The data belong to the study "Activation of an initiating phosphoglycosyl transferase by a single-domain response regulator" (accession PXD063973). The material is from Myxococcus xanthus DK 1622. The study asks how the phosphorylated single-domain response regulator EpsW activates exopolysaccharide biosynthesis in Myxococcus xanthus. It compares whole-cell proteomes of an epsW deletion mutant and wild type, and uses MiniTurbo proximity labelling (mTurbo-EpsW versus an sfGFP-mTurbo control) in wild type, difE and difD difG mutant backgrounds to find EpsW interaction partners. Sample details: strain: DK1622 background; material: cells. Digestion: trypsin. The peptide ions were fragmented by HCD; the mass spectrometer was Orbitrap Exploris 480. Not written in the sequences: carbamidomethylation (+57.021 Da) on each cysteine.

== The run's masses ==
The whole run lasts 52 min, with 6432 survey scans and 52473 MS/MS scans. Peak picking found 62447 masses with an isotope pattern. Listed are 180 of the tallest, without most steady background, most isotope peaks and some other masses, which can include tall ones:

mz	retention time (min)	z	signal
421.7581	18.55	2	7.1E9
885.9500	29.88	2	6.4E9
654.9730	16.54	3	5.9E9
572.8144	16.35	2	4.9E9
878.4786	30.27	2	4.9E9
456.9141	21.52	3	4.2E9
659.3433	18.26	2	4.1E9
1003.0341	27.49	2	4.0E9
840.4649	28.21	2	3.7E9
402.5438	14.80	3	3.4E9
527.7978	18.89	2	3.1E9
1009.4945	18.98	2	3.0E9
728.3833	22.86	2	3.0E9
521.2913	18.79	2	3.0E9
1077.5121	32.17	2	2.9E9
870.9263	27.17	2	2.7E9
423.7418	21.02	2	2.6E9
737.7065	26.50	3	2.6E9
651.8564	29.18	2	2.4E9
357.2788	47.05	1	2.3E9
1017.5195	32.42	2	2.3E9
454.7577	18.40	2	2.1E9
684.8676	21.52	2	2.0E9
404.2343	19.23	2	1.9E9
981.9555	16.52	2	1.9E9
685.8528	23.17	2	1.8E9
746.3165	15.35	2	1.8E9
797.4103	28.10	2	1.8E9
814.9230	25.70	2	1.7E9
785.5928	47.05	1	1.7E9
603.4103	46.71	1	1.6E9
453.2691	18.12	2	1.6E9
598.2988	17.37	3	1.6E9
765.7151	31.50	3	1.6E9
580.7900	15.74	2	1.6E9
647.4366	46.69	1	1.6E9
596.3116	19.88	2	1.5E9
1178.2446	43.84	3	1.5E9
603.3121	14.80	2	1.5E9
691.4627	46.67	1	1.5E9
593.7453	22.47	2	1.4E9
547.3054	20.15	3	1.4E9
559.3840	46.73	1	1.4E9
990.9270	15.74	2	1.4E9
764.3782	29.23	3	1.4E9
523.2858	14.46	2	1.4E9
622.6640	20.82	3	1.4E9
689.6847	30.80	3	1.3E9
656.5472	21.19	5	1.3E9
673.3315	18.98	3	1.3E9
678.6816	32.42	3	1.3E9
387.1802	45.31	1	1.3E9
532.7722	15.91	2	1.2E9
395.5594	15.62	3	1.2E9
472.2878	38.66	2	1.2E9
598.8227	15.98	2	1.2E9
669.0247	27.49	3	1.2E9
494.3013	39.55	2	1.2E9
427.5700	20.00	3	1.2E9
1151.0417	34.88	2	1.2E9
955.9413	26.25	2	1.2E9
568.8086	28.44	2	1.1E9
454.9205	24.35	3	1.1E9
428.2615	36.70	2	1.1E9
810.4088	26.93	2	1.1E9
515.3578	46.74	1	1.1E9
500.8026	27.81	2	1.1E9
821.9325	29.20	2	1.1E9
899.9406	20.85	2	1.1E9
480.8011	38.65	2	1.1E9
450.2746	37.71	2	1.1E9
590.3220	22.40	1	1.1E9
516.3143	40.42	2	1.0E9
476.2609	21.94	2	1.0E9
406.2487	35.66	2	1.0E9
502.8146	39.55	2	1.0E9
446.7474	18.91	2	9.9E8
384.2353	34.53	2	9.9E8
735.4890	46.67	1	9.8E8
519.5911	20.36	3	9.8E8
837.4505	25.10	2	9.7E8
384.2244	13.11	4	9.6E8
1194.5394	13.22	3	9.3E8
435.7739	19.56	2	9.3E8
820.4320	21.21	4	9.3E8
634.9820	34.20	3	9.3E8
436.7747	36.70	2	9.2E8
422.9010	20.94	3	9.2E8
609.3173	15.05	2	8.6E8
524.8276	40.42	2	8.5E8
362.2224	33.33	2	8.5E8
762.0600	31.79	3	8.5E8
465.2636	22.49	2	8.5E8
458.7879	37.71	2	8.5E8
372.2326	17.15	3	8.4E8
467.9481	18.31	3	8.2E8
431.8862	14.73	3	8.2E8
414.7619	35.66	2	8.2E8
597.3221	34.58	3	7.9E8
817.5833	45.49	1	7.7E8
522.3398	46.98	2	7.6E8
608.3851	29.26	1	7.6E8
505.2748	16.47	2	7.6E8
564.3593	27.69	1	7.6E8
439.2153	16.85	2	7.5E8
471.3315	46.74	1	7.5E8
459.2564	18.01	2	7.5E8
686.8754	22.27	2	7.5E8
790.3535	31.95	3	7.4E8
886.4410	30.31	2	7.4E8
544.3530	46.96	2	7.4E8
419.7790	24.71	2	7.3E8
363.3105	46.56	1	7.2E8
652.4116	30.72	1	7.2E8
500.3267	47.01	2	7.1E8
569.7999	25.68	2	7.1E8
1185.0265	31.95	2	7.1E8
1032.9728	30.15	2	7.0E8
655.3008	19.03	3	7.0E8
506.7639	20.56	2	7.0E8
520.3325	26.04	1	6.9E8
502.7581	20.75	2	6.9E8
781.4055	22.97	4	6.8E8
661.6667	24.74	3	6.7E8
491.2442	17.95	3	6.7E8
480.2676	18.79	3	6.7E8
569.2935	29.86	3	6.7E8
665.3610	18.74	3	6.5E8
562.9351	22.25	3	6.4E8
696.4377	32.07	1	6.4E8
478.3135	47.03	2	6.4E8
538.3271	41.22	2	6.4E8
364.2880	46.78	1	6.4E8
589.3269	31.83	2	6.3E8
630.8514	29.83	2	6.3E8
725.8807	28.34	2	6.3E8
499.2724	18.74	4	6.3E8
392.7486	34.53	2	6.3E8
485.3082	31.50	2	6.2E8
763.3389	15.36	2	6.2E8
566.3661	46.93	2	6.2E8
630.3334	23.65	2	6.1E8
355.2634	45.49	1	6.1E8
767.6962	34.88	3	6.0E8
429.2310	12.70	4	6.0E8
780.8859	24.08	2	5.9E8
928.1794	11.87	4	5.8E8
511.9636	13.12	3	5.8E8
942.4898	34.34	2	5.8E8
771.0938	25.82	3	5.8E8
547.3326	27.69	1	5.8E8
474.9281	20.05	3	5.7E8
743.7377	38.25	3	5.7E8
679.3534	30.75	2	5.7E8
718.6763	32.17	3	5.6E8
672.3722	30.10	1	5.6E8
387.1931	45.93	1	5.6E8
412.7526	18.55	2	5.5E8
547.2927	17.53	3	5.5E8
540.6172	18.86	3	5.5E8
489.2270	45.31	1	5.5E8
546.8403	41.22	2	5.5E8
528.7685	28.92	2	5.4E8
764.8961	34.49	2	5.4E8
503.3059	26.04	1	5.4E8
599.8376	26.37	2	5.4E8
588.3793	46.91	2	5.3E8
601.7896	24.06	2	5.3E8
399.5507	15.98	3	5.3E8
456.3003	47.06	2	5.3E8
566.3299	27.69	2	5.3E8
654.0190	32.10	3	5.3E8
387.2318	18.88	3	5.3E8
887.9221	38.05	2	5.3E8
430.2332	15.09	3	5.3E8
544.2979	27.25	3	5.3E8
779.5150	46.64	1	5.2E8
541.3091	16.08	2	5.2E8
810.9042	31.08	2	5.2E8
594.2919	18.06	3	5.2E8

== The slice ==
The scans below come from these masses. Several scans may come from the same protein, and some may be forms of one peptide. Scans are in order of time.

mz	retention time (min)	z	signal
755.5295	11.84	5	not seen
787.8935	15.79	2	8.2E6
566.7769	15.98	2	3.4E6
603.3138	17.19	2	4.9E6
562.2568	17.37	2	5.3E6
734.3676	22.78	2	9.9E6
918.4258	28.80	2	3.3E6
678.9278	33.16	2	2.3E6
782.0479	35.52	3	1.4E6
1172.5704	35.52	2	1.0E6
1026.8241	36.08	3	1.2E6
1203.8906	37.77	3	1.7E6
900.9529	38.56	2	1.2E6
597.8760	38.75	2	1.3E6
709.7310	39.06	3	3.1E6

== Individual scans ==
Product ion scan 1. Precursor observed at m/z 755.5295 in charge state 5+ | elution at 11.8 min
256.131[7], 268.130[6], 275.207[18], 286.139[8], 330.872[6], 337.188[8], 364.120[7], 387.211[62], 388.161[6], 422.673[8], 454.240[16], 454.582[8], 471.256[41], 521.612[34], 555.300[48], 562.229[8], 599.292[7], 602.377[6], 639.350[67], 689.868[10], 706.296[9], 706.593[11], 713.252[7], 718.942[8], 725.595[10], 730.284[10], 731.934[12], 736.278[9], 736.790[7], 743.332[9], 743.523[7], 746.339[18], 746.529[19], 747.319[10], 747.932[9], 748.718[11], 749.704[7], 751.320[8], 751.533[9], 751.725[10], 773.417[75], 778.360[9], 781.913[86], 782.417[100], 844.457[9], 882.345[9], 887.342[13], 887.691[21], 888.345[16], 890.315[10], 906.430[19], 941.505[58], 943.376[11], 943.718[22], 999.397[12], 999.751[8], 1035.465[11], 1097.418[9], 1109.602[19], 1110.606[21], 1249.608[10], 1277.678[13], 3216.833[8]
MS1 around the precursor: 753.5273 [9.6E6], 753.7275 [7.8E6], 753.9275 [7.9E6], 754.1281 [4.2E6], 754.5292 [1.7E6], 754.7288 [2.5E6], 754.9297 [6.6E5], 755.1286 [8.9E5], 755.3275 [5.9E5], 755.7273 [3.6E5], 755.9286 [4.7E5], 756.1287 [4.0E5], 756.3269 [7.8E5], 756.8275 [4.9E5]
Top candidate: no reliable match

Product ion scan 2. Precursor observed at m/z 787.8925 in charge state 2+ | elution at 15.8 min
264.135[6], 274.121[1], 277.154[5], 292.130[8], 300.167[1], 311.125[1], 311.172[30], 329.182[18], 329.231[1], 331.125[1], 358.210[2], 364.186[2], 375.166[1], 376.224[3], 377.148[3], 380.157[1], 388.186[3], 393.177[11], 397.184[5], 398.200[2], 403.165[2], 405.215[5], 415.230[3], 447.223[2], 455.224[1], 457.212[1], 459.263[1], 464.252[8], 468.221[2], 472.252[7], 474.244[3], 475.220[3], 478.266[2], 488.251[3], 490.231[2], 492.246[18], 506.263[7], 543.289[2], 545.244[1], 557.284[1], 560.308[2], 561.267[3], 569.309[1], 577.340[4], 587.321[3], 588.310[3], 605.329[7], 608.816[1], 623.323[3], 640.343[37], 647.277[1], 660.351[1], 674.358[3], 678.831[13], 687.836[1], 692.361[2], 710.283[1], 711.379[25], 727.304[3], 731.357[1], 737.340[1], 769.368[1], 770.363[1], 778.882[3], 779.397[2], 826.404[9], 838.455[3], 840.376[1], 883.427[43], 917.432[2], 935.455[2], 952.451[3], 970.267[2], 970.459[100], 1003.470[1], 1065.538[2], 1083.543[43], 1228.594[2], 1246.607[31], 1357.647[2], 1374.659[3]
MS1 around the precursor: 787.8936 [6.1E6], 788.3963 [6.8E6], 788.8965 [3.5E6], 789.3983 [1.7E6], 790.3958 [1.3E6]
Top candidate: VTQYLSGDAPAGGNPK
Posterior probability: 0.99
Source protein: Uncharacterized protein (MXAN_4430, Q1D422)
Labelled peaks:
mz,ion
358.210,y3+
415.230,y4+
472.252,y5+
543.289,y6+
640.343,y7+
711.379,y8+
826.404,y9+
883.427,y10+
970.459,y11+
1083.543,y12+
1246.607,y13+
1374.659,y14+
687.836,y14++
329.182,b3+
492.246,b4+
605.329,b5+
692.361,b6+
935.455,b9+
398.200,y4-NH3+
455.224,y5-NH3+
952.451,y11-H2O+
1065.538,y12-H2O+
1228.594,y13-H2O+
1357.647,y14-NH3+
678.831,y14-H2O++
311.172,b3-H2O+
475.220,b4-NH3+
587.321,b5-H2O+
917.432,b9-H2O+
464.252,a4+
778.882,parent-H2O++
264.135,internal-QY-CO
277.154,internal-YL
292.130,internal-QY
331.125,internal-SGDA
364.186,internal-YLS
375.166,internal-TQY-H2O
393.177,internal-TQY
397.184,internal-PAGGN
405.215,internal-QYL
506.263,internal-TQYL

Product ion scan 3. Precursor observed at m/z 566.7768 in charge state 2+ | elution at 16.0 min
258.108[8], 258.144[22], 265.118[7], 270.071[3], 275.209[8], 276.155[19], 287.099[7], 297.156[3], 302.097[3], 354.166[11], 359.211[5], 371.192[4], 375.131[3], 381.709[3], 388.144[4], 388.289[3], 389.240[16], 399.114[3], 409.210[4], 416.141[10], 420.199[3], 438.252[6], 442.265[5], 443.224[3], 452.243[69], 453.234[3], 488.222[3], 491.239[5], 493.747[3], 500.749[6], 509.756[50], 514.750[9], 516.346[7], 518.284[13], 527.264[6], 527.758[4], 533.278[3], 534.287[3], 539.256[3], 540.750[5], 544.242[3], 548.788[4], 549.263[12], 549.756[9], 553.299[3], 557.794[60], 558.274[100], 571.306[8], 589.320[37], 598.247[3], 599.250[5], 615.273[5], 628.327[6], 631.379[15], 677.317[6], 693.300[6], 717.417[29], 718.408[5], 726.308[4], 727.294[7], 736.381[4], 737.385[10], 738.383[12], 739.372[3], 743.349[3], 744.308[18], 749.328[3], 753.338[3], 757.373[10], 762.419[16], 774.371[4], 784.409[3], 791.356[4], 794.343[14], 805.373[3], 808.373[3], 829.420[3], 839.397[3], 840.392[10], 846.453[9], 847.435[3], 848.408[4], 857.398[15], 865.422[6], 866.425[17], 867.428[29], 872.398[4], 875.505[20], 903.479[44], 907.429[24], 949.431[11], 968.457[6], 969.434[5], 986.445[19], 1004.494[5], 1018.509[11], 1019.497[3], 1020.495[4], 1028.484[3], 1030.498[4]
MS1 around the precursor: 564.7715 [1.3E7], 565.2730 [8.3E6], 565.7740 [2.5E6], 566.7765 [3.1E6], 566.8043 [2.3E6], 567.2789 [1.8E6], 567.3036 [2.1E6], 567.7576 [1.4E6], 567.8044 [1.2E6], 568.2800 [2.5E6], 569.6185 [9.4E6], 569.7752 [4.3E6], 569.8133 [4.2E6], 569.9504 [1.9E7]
Top candidate: TEQQQELEK
Posterior probability: 0.25
Source protein: Uncharacterized protein (MXAN_4430, Q1D422), if the peptide is right
Labelled peaks:
mz,ion
276.155,y2+
389.240,y3+
518.284,y4+
615.273,b5+
744.308,b6+
857.398,b7+
986.445,b8+
258.144,y2-H2O+
628.327,y5-H2O+
757.373,y6-NH3+
443.224,y7-NH3++
598.247,b5-NH3+
726.308,b6-H2O+
727.294,b6-NH3+
839.397,b7-H2O+
Probably co-isolated: QELMDQLKK [z=2] - b2+ 258.108, y2+ 275.209, b3+ 371.192, y3+ 388.289, y4+ 516.346, y5+ 631.379, y6+ 762.419, y7+ 875.505

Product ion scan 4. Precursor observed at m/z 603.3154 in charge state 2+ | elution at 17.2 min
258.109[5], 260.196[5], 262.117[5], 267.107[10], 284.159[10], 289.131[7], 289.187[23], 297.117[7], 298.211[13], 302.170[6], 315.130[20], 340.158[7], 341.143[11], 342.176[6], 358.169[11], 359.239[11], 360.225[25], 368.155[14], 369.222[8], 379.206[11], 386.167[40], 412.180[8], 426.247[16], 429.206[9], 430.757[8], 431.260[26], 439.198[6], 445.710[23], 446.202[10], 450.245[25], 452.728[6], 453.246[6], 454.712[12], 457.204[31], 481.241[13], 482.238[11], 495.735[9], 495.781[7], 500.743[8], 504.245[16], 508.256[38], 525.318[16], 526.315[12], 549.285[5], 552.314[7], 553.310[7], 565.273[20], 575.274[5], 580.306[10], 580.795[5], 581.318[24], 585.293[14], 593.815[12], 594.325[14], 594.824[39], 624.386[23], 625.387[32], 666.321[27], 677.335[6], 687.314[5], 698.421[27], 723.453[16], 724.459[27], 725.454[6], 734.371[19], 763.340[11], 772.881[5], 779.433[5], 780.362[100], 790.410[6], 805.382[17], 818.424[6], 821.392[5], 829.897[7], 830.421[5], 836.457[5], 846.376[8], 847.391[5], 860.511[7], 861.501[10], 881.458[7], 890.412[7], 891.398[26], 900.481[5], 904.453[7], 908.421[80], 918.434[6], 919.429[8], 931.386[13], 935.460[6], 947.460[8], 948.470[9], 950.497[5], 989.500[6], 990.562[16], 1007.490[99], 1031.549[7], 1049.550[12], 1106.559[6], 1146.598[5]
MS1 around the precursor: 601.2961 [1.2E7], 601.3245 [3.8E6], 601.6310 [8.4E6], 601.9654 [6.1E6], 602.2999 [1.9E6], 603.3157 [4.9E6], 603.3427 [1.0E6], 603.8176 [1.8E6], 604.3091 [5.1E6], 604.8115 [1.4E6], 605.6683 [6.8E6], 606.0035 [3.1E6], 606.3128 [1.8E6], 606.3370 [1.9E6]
Top candidate: VVVQNTDAFGR
Posterior probability: 0.99
Source protein: Branched chain amino acid ABC transporter, permease protein (MXAN_6663, Q1CXU3)
Labelled peaks:
mz,ion
379.206,y3+
450.245,y4+
565.273,y5+
666.321,y6+
780.362,y7+
908.421,y8+
454.712,y8++
1007.490,y9+
504.245,y9++
1106.559,y10+
298.211,b3+
763.340,y7-NH3+
890.412,y8-H2O+
891.398,y8-NH3+
445.710,y8-H2O++
446.202,y8-NH3++
495.735,y9-NH3++
342.176,internal-VQN
Probably co-isolated: TLEHVVVGPPR [z=2] - y3+ 369.222, y4+ 426.247, b4+ 481.241, b5+ 580.306, y6+ 624.386, y7+ 723.453, y8+ 860.511

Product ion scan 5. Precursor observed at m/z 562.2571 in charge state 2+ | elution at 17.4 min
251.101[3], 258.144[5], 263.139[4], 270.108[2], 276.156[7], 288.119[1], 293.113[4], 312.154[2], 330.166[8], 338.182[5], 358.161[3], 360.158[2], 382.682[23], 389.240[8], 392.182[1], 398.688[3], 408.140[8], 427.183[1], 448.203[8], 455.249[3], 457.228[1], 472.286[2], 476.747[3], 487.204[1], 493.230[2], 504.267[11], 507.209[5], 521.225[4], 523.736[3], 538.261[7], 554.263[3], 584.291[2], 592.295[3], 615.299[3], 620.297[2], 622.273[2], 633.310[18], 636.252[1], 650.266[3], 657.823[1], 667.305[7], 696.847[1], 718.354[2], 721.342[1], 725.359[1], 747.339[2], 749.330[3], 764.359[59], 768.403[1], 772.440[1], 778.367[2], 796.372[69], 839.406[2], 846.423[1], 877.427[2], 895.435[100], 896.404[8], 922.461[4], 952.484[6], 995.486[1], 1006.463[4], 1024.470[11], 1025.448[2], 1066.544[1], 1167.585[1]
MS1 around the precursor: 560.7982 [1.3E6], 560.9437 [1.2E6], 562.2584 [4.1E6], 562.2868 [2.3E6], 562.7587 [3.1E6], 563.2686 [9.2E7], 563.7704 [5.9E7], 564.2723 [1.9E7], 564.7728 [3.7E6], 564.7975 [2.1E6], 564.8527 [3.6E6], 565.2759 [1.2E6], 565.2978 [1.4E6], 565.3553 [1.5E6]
Top candidate: VEMPEAEYR
Posterior probability: 0.99
Source protein: Uncharacterized protein (MXAN_4430, Q1D422)
Labelled peaks:
mz,ion
338.182,y2+
538.261,y4+
667.305,y5+
764.359,y6+
382.682,y6++
448.203,y7++
360.158,b3+
427.183,internal-PEAE

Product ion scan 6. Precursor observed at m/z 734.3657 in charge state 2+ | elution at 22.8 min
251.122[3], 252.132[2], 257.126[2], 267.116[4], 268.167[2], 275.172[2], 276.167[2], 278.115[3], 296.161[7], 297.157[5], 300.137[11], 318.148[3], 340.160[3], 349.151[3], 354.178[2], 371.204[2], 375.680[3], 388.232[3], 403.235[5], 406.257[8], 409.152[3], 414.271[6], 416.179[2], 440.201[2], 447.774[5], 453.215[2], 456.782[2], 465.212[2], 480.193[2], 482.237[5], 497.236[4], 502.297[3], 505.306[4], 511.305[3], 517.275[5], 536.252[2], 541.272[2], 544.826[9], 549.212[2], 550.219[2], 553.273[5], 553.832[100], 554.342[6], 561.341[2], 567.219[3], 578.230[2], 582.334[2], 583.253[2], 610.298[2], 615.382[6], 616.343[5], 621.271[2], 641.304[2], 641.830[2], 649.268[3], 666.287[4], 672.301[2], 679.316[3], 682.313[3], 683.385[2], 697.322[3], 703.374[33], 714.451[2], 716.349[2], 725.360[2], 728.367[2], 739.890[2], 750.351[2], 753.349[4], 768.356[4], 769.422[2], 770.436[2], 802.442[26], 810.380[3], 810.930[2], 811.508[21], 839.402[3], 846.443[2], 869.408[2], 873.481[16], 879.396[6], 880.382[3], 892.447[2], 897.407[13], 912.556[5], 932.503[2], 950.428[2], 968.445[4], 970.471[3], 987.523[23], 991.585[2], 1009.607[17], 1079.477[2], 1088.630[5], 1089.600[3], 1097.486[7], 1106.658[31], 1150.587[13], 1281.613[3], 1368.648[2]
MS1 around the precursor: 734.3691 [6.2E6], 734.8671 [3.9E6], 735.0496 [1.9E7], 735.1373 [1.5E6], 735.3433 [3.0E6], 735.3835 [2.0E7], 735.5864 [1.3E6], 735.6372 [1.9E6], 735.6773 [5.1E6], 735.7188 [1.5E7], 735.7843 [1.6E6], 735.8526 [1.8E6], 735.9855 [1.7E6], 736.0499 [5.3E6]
Top candidate: VSMYNAVSVENVR
Posterior probability: 0.99
Source protein: Phosphoserine aminotransferase (serC, Q1D2L9)
Labelled peaks:
mz,ion
388.232,y3+
517.275,y4+
616.343,y5+
703.374,y6+
802.442,y7+
873.481,y8+
987.523,y9+
1150.587,y10+
1368.648,y12+
318.148,b3+
666.287,b6+
371.204,y3-NH3+
300.137,b3-H2O+
578.230,b5-NH3+
649.268,b6-NH3+
725.360,parent-H2O++
349.151,internal-YNA
409.152,internal-MYN
480.193,internal-MYNA
Probably co-isolated: AEPQAGQAGSAEPPTPVLVGAGAK [z=3] - y3+ 275.172, b5+ 497.236, y6+ 502.297, y7+ 615.382, b7+ 682.313, y8+ 714.451, b8+ 753.349, b9+ 810.380, y9+ 811.508, b10+ 897.407, y10+ 912.556, b11+ 968.445, y11+ 1009.607, b12+ 1097.486, y12+ 1106.658

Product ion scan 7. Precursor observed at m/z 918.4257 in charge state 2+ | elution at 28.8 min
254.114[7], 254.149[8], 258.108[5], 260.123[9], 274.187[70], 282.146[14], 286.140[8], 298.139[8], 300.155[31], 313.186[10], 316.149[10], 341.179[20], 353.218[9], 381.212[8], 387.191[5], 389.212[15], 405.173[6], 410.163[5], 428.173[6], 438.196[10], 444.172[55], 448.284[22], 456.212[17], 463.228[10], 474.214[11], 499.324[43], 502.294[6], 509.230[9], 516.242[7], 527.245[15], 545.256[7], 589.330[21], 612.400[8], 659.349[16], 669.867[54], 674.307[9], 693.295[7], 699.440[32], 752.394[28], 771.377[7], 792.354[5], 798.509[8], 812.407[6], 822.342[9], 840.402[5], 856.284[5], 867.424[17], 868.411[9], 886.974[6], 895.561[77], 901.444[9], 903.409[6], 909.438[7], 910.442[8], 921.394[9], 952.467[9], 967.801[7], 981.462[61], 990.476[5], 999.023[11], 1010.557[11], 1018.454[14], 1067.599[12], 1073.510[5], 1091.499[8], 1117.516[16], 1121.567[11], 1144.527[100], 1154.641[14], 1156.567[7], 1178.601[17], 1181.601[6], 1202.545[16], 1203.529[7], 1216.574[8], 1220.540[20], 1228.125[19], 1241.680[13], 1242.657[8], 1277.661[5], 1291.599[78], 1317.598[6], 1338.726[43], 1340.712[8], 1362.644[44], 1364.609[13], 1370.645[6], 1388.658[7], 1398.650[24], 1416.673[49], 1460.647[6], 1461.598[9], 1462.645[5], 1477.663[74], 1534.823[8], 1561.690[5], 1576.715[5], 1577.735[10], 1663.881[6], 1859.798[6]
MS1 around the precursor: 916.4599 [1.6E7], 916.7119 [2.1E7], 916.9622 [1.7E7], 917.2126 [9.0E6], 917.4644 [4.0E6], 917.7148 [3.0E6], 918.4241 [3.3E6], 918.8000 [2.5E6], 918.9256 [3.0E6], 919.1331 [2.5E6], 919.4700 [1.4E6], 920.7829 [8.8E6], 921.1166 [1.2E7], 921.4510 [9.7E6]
Top candidate: ASTVDAFYNDYSLDVR
Posterior probability: 0.99
Source protein: Uncharacterized protein (MXAN_4430, Q1D422)
Labelled peaks:
mz,ion
274.187,y2+
389.212,y3+
502.294,y4+
589.330,y5+
752.394,y6+
867.424,y7+
981.462,y8+
1144.527,y9+
1291.599,y10+
1362.644,y11+
1477.663,y12+
1576.715,y13+
260.123,b3+
474.214,b5+
545.256,b6+
1460.647,y12-NH3+
341.179,b4-H2O+
456.212,b5-H2O+
527.245,b6-H2O+
674.307,b7-H2O+
909.438,parent-H2O++
286.140,internal-VDA
298.139,internal-TVD-H2O
316.149,internal-TVD

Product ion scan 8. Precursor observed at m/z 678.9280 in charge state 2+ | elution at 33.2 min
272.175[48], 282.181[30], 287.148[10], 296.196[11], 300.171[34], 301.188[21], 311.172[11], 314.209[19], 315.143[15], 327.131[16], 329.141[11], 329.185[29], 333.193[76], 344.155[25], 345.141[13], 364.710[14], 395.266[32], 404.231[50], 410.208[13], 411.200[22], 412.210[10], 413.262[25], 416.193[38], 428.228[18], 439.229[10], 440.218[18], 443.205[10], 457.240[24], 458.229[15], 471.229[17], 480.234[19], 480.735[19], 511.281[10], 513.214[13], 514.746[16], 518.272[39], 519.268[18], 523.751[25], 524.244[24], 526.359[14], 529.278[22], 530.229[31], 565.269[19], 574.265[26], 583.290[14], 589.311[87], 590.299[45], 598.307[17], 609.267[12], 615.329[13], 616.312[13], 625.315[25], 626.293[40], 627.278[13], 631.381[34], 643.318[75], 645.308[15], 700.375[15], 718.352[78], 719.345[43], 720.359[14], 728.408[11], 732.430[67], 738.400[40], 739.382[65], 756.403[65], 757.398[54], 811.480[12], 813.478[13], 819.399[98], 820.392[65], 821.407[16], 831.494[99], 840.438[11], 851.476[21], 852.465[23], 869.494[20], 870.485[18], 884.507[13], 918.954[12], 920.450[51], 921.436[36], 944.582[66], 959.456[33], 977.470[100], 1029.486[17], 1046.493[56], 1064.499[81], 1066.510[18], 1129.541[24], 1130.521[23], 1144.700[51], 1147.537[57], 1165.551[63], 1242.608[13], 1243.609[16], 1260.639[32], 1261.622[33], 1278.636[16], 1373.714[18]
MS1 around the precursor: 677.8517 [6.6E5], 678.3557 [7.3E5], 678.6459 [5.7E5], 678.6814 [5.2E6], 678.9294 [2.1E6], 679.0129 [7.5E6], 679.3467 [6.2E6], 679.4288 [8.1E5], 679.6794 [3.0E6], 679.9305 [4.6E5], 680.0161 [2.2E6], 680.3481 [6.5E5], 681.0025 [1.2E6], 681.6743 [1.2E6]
Top candidate: VLSLLVTGNLTVK
Posterior probability: 0.90
Source protein: Uncharacterized protein (MXAN_4430, Q1D422)
Labelled peaks:
mz,ion
631.381,y6+
732.430,y7+
831.494,y8+
944.582,y9+
1144.700,y11+
526.359,b5+
813.478,y8-H2O+
282.181,b3-H2O+
395.266,b4-H2O+
Probably co-isolated: INTQWLLTSGTTEANAWK [z=3] - b3+ 329.185, y2+ 333.193, y3+ 404.231, b4+ 457.240, y4+ 518.272, y5+ 589.311, b5+ 643.318, y6+ 718.352, b6+ 756.403, y7+ 819.399, b7+ 869.494, y8+ 920.450, y9+ 977.470, y10+ 1064.499, y11+ 1165.551, y12+ 1278.636

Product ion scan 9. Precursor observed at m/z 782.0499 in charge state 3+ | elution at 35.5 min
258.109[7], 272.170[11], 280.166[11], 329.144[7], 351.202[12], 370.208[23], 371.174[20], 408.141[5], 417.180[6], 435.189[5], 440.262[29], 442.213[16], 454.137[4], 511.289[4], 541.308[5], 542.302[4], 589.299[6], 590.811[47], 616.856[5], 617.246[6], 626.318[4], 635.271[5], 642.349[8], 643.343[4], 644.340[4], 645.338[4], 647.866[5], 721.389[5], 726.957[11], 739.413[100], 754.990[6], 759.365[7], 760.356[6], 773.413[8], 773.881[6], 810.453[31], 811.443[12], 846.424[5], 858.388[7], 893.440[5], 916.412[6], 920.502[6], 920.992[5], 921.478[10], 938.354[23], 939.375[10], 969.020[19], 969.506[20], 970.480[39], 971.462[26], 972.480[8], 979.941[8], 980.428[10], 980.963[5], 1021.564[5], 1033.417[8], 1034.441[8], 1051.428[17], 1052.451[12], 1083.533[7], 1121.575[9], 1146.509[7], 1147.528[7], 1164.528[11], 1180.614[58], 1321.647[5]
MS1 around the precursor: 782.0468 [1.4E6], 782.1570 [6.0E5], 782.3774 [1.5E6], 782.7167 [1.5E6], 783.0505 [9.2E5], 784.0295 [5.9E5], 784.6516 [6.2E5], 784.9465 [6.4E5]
Top candidate: ATFDAEGMDLIPLCAPTTPPAR
Posterior probability: 0.99
Source protein: Tryptophan synthase alpha chain (trpA, Q1CZH2)
Labelled peaks:
mz,ion
440.262,y4+
541.308,y5+
642.349,y6+
739.413,y7+
370.208,y7++
810.453,y8+
970.480,y9+
1180.614,y11+
590.811,y11++
435.189,b4+
635.271,b6+
938.354,b9+
1051.428,b10+
1164.528,b11+
721.389,y7-H2O+
846.424,y16-H2O++
417.180,b4-H2O+
1033.417,b10-H2O+
1146.509,b11-H2O+
258.109,internal-AEG
371.174,internal-PLC
442.213,internal-PLCA

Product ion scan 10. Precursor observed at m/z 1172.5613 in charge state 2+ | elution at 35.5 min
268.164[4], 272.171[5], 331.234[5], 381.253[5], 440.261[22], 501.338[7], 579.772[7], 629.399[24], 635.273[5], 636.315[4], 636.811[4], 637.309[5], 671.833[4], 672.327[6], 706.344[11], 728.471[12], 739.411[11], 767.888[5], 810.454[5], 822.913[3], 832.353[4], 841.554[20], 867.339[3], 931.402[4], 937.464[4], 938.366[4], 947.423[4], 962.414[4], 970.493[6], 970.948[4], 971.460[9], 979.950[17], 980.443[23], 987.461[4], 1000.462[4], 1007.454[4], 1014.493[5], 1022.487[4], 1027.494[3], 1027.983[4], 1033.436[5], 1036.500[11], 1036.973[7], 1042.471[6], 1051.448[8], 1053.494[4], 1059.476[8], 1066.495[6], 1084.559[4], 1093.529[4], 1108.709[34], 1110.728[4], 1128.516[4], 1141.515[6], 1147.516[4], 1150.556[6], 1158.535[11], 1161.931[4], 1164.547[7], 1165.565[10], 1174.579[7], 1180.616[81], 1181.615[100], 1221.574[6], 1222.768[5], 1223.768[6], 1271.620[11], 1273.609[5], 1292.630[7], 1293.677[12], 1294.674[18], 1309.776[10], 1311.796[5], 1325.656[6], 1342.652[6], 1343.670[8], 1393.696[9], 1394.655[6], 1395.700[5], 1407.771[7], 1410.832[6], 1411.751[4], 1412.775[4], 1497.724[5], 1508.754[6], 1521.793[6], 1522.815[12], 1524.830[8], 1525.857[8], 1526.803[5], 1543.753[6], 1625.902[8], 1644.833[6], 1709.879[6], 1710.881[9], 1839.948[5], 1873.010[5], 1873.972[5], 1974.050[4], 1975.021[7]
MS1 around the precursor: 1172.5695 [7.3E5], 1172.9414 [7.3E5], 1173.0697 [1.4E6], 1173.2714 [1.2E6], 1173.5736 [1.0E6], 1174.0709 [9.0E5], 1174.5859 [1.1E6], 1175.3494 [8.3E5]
The same neutral mass as scan 9, at another charge and at about the same time. Shared peaks include scan 9's b9+, b10+, b11+, y4+, y7+, y8+, y9+ and y11+.
Top candidate: ATFDAEGMDLIPLCAPTTPPAR
Posterior probability: 0.90
Source protein: Tryptophan synthase alpha chain (trpA, Q1CZH2)
Labelled peaks:
mz,ion
440.261,y4+
739.411,y7+
810.454,y8+
970.493,y9+
1180.616,y11+
1293.677,y12+
1521.793,y14+
1709.879,y16+
635.273,b6+
938.366,b9+
1051.448,b10+
1164.547,b11+
1128.516,y21-NH3++
1033.436,b10-H2O+
1181.615,y11+ M+1
1294.674,y12+ M+1
1710.881,y16+ M+1
Probably co-isolated: QSYQMGHGAVVIASITSCTNTSNPAVLVGAGILAK [z=3] - y3+ 331.234, y7+ 629.399, y8+ 728.471, y9+ 841.554, b10+ 1059.476, y12+ 1108.709, b11+ 1158.535, b12+ 1271.620, y15+ 1410.832, y20+ 1974.050

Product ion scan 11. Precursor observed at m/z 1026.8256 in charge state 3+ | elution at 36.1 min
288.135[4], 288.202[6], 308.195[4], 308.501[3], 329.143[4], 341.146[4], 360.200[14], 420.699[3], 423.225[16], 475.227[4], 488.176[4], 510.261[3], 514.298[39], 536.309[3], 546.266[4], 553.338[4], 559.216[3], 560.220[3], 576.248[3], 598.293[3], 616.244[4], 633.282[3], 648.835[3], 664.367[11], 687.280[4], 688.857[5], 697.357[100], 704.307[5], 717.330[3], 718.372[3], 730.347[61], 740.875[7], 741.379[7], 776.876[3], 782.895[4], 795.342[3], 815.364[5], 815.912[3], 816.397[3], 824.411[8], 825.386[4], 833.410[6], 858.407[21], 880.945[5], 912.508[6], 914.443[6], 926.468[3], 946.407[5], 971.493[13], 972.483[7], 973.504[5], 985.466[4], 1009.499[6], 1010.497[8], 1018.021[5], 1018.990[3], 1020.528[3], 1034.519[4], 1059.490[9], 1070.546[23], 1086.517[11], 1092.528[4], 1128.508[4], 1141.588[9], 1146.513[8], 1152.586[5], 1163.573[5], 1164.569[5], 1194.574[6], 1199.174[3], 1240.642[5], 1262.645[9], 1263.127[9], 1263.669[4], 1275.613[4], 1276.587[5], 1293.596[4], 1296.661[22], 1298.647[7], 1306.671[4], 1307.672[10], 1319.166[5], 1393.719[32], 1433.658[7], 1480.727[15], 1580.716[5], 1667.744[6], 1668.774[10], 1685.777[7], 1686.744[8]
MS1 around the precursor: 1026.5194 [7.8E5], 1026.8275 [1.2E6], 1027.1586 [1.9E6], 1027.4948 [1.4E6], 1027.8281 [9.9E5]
Top candidate: NFGDAAGAGGQLSFGTFSPPLDIQPSADQGR
Posterior probability: 0.99
Source protein: Prepilin-type N-terminal cleavage/methylation domain protein (MXAN_1369, Q1DCJ7)
Labelled peaks:
mz,ion
360.200,y3+
475.227,y4+
546.266,y5+
730.347,y7+
858.407,y8+
971.493,y9+
1086.517,y10+
1296.661,y12+
648.835,y12++
1393.719,y13+
697.357,y13++
1480.727,y14+
740.875,y14++
1010.497,y19++
576.248,b6+
704.307,b8+
946.407,b11+
1059.490,b12+
1146.513,b13+
1293.596,b14+
1685.777,b18+
420.699,y8-H2O++
688.857,y13-NH3++
488.176,b5-NH3+
559.216,b6-NH3+
616.244,b7-NH3+
687.280,b8-NH3+
1128.508,b13-H2O+
1433.658,b16-H2O+
1580.716,b17-H2O+
1667.744,b18-H2O+
423.225,internal-PPLD
536.309,internal-PPLDI
664.367,internal-PPLDIQ
741.379,y14++ M+1

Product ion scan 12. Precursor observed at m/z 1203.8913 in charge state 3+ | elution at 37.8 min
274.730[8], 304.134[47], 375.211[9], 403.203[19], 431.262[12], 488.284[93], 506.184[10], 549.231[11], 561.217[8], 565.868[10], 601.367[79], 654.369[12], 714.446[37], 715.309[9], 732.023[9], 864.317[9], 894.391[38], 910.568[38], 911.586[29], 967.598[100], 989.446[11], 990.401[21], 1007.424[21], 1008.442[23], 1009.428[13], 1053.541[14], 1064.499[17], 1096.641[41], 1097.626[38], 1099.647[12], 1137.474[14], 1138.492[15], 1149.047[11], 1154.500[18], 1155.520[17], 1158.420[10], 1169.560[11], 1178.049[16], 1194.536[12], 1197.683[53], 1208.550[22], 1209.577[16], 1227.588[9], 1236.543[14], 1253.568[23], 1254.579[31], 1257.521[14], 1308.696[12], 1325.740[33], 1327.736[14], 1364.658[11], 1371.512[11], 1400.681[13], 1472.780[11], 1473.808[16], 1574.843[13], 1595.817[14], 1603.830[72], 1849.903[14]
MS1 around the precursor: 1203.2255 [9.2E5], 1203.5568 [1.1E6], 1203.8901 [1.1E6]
Top candidate: ASNFEGCQLFVGGDFECDTFQ[Deamidated]TEGPVIIGGNLK picked at isotope +2
Posterior probability: 0.55
Alternative assignments: ASNFEGCQLFVGGDFECDTFQTEGPVIIGGNLK picked at isotope +3 0.35
Either deamidation, or the instrument picked a heavier isotope.
Source protein: Uncharacterized protein (MXAN_4430, Q1D422)
Labelled peaks for the leading candidate:
mz,ion
431.262,y4+
488.284,y5+
601.367,y6+
714.446,y7+
910.568,y9+
967.598,y10+
1096.641,y11+
1197.683,y12+
1473.808,y14+
1574.843,y15+
1849.903,y17+
1178.049,y22++
1227.588,y23++
549.231,b5+
1007.424,b9+
1154.500,b10+
1253.568,b11+
990.401,b9-NH3+
1137.474,b10-NH3+
1236.543,b11-NH3+
1254.579,b11+ M+1

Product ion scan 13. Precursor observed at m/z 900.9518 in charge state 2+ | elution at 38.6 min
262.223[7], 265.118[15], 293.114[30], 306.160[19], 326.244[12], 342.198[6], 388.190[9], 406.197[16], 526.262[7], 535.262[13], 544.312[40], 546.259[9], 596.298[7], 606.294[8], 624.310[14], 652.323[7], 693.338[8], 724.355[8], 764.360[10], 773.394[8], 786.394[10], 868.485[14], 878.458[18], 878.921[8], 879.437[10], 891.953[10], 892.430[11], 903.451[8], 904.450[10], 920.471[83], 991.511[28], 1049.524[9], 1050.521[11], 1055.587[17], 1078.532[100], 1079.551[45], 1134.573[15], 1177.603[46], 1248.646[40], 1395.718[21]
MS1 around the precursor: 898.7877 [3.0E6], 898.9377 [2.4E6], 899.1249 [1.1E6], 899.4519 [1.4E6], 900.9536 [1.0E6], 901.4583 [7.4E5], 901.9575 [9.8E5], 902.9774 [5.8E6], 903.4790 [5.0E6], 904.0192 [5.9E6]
Top candidate: EYLFAVSAPVGFVDMR
Posterior probability: 0.99
Source protein: Prepilin-type N-terminal cleavage/methylation domain protein (MXAN_1369, Q1DCJ7)
Labelled peaks:
mz,ion
306.160,y2+
724.355,y6+
920.471,y8+
991.511,y9+
1078.532,y10+
1177.603,y11+
1248.646,y12+
1395.718,y13+
293.114,b2+
406.197,b3+
624.310,b5+
1134.573,b11+
903.451,y8-NH3+
388.190,b3-H2O+
535.262,b4-H2O+
606.294,b5-H2O+
265.118,a2+
891.953,parent-H2O++
892.430,parent-NH3++

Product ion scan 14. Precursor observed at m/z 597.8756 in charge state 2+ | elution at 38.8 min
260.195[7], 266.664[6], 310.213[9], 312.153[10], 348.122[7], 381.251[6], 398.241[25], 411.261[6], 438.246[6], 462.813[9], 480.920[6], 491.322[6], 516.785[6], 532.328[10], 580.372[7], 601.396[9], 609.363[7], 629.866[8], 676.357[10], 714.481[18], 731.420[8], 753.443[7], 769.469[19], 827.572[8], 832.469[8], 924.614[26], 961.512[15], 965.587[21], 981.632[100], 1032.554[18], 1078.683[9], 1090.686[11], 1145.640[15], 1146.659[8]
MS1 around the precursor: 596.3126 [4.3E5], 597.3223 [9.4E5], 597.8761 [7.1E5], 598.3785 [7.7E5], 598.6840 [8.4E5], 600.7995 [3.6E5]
Top candidate: NVGPLLVELLK
Posterior probability: 0.99
Source protein: Uncharacterized protein (MXAN_4430, Q1D422)
Labelled peaks:
mz,ion
260.195,y2+
601.396,y5+
714.481,y6+
827.572,y7+
924.614,y8+
462.813,y8++
981.632,y9+
491.322,y9++
381.251,internal-GPLL

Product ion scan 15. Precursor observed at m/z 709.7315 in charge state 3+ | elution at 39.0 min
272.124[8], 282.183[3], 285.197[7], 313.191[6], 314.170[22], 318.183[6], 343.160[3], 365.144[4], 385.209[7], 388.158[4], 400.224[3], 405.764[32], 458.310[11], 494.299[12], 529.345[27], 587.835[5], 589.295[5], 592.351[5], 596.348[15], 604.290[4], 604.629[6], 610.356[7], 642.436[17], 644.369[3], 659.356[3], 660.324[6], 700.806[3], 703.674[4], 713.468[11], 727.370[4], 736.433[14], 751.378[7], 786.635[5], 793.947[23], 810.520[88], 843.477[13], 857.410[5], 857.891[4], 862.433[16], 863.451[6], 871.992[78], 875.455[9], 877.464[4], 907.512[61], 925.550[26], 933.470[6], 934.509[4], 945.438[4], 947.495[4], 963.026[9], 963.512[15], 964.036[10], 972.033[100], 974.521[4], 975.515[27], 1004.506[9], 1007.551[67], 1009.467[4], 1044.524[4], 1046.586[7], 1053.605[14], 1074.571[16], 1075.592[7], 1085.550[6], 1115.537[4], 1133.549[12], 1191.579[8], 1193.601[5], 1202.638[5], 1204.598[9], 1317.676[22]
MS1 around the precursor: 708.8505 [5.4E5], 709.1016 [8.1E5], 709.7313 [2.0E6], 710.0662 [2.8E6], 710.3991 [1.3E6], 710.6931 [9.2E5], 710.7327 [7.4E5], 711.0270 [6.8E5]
Top candidate: unidentified

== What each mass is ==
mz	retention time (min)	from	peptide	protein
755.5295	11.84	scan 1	unlabelled	-
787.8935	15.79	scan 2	VTQYLSGDAPAGGNPK	Uncharacterized protein (Q1D422)
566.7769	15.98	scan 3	TEQQQELEK (only a guess)	Uncharacterized protein (Q1D422), if the peptide is right
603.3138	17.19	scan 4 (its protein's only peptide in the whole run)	VVVQNTDAFGR	Branched chain amino acid ABC transporter, permease protein (Q1CXU3) (rests on one peptide)
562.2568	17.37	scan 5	VEMPEAEYR	Uncharacterized protein (Q1D422)
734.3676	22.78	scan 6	VSMYNAVSVENVR	serC
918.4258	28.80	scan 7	ASTVDAFYNDYSLDVR	Uncharacterized protein (Q1D422)
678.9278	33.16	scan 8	VLSLLVTGNLTVK	Uncharacterized protein (Q1D422)
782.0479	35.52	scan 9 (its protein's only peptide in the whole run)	ATFDAEGMDLIPLCAPTTPPAR	trpA (rests on one peptide)
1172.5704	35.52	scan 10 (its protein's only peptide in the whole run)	ATFDAEGMDLIPLCAPTTPPAR	trpA (rests on one peptide)
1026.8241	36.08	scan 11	NFGDAAGAGGQLSFGTFSPPLDIQPSADQGR	Prepilin-type N-terminal cleavage/methylation domain protein (Q1DCJ7)
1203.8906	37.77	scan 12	ASNFEGCQLFVGGDFECDTFQ[Deamidated]TEGPVIIGGNLK picked at isotope +2 (uncertain)	Uncharacterized protein (Q1D422)
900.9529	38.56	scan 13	EYLFAVSAPVGFVDMR	Prepilin-type N-terminal cleavage/methylation domain protein (Q1DCJ7)
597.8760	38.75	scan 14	NVGPLLVELLK	Uncharacterized protein (Q1D422)
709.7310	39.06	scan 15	unlabelled	-

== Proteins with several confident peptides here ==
- Scans 2, 5, 7, 8, 12 and 14: 6 peptides of Uncharacterized protein (MXAN_4430, Q1D422). These scans cover residues 27-35, 149-159, 180-195, 276-288 and 291-339 of its 367 residues. Scan 3 may belong here too.
- Scans 11 and 13: 2 peptides of Prepilin-type N-terminal cleavage/methylation domain protein (MXAN_1369, Q1DCJ7). These scans cover residues 96-126 and 217-232 of its 235 residues.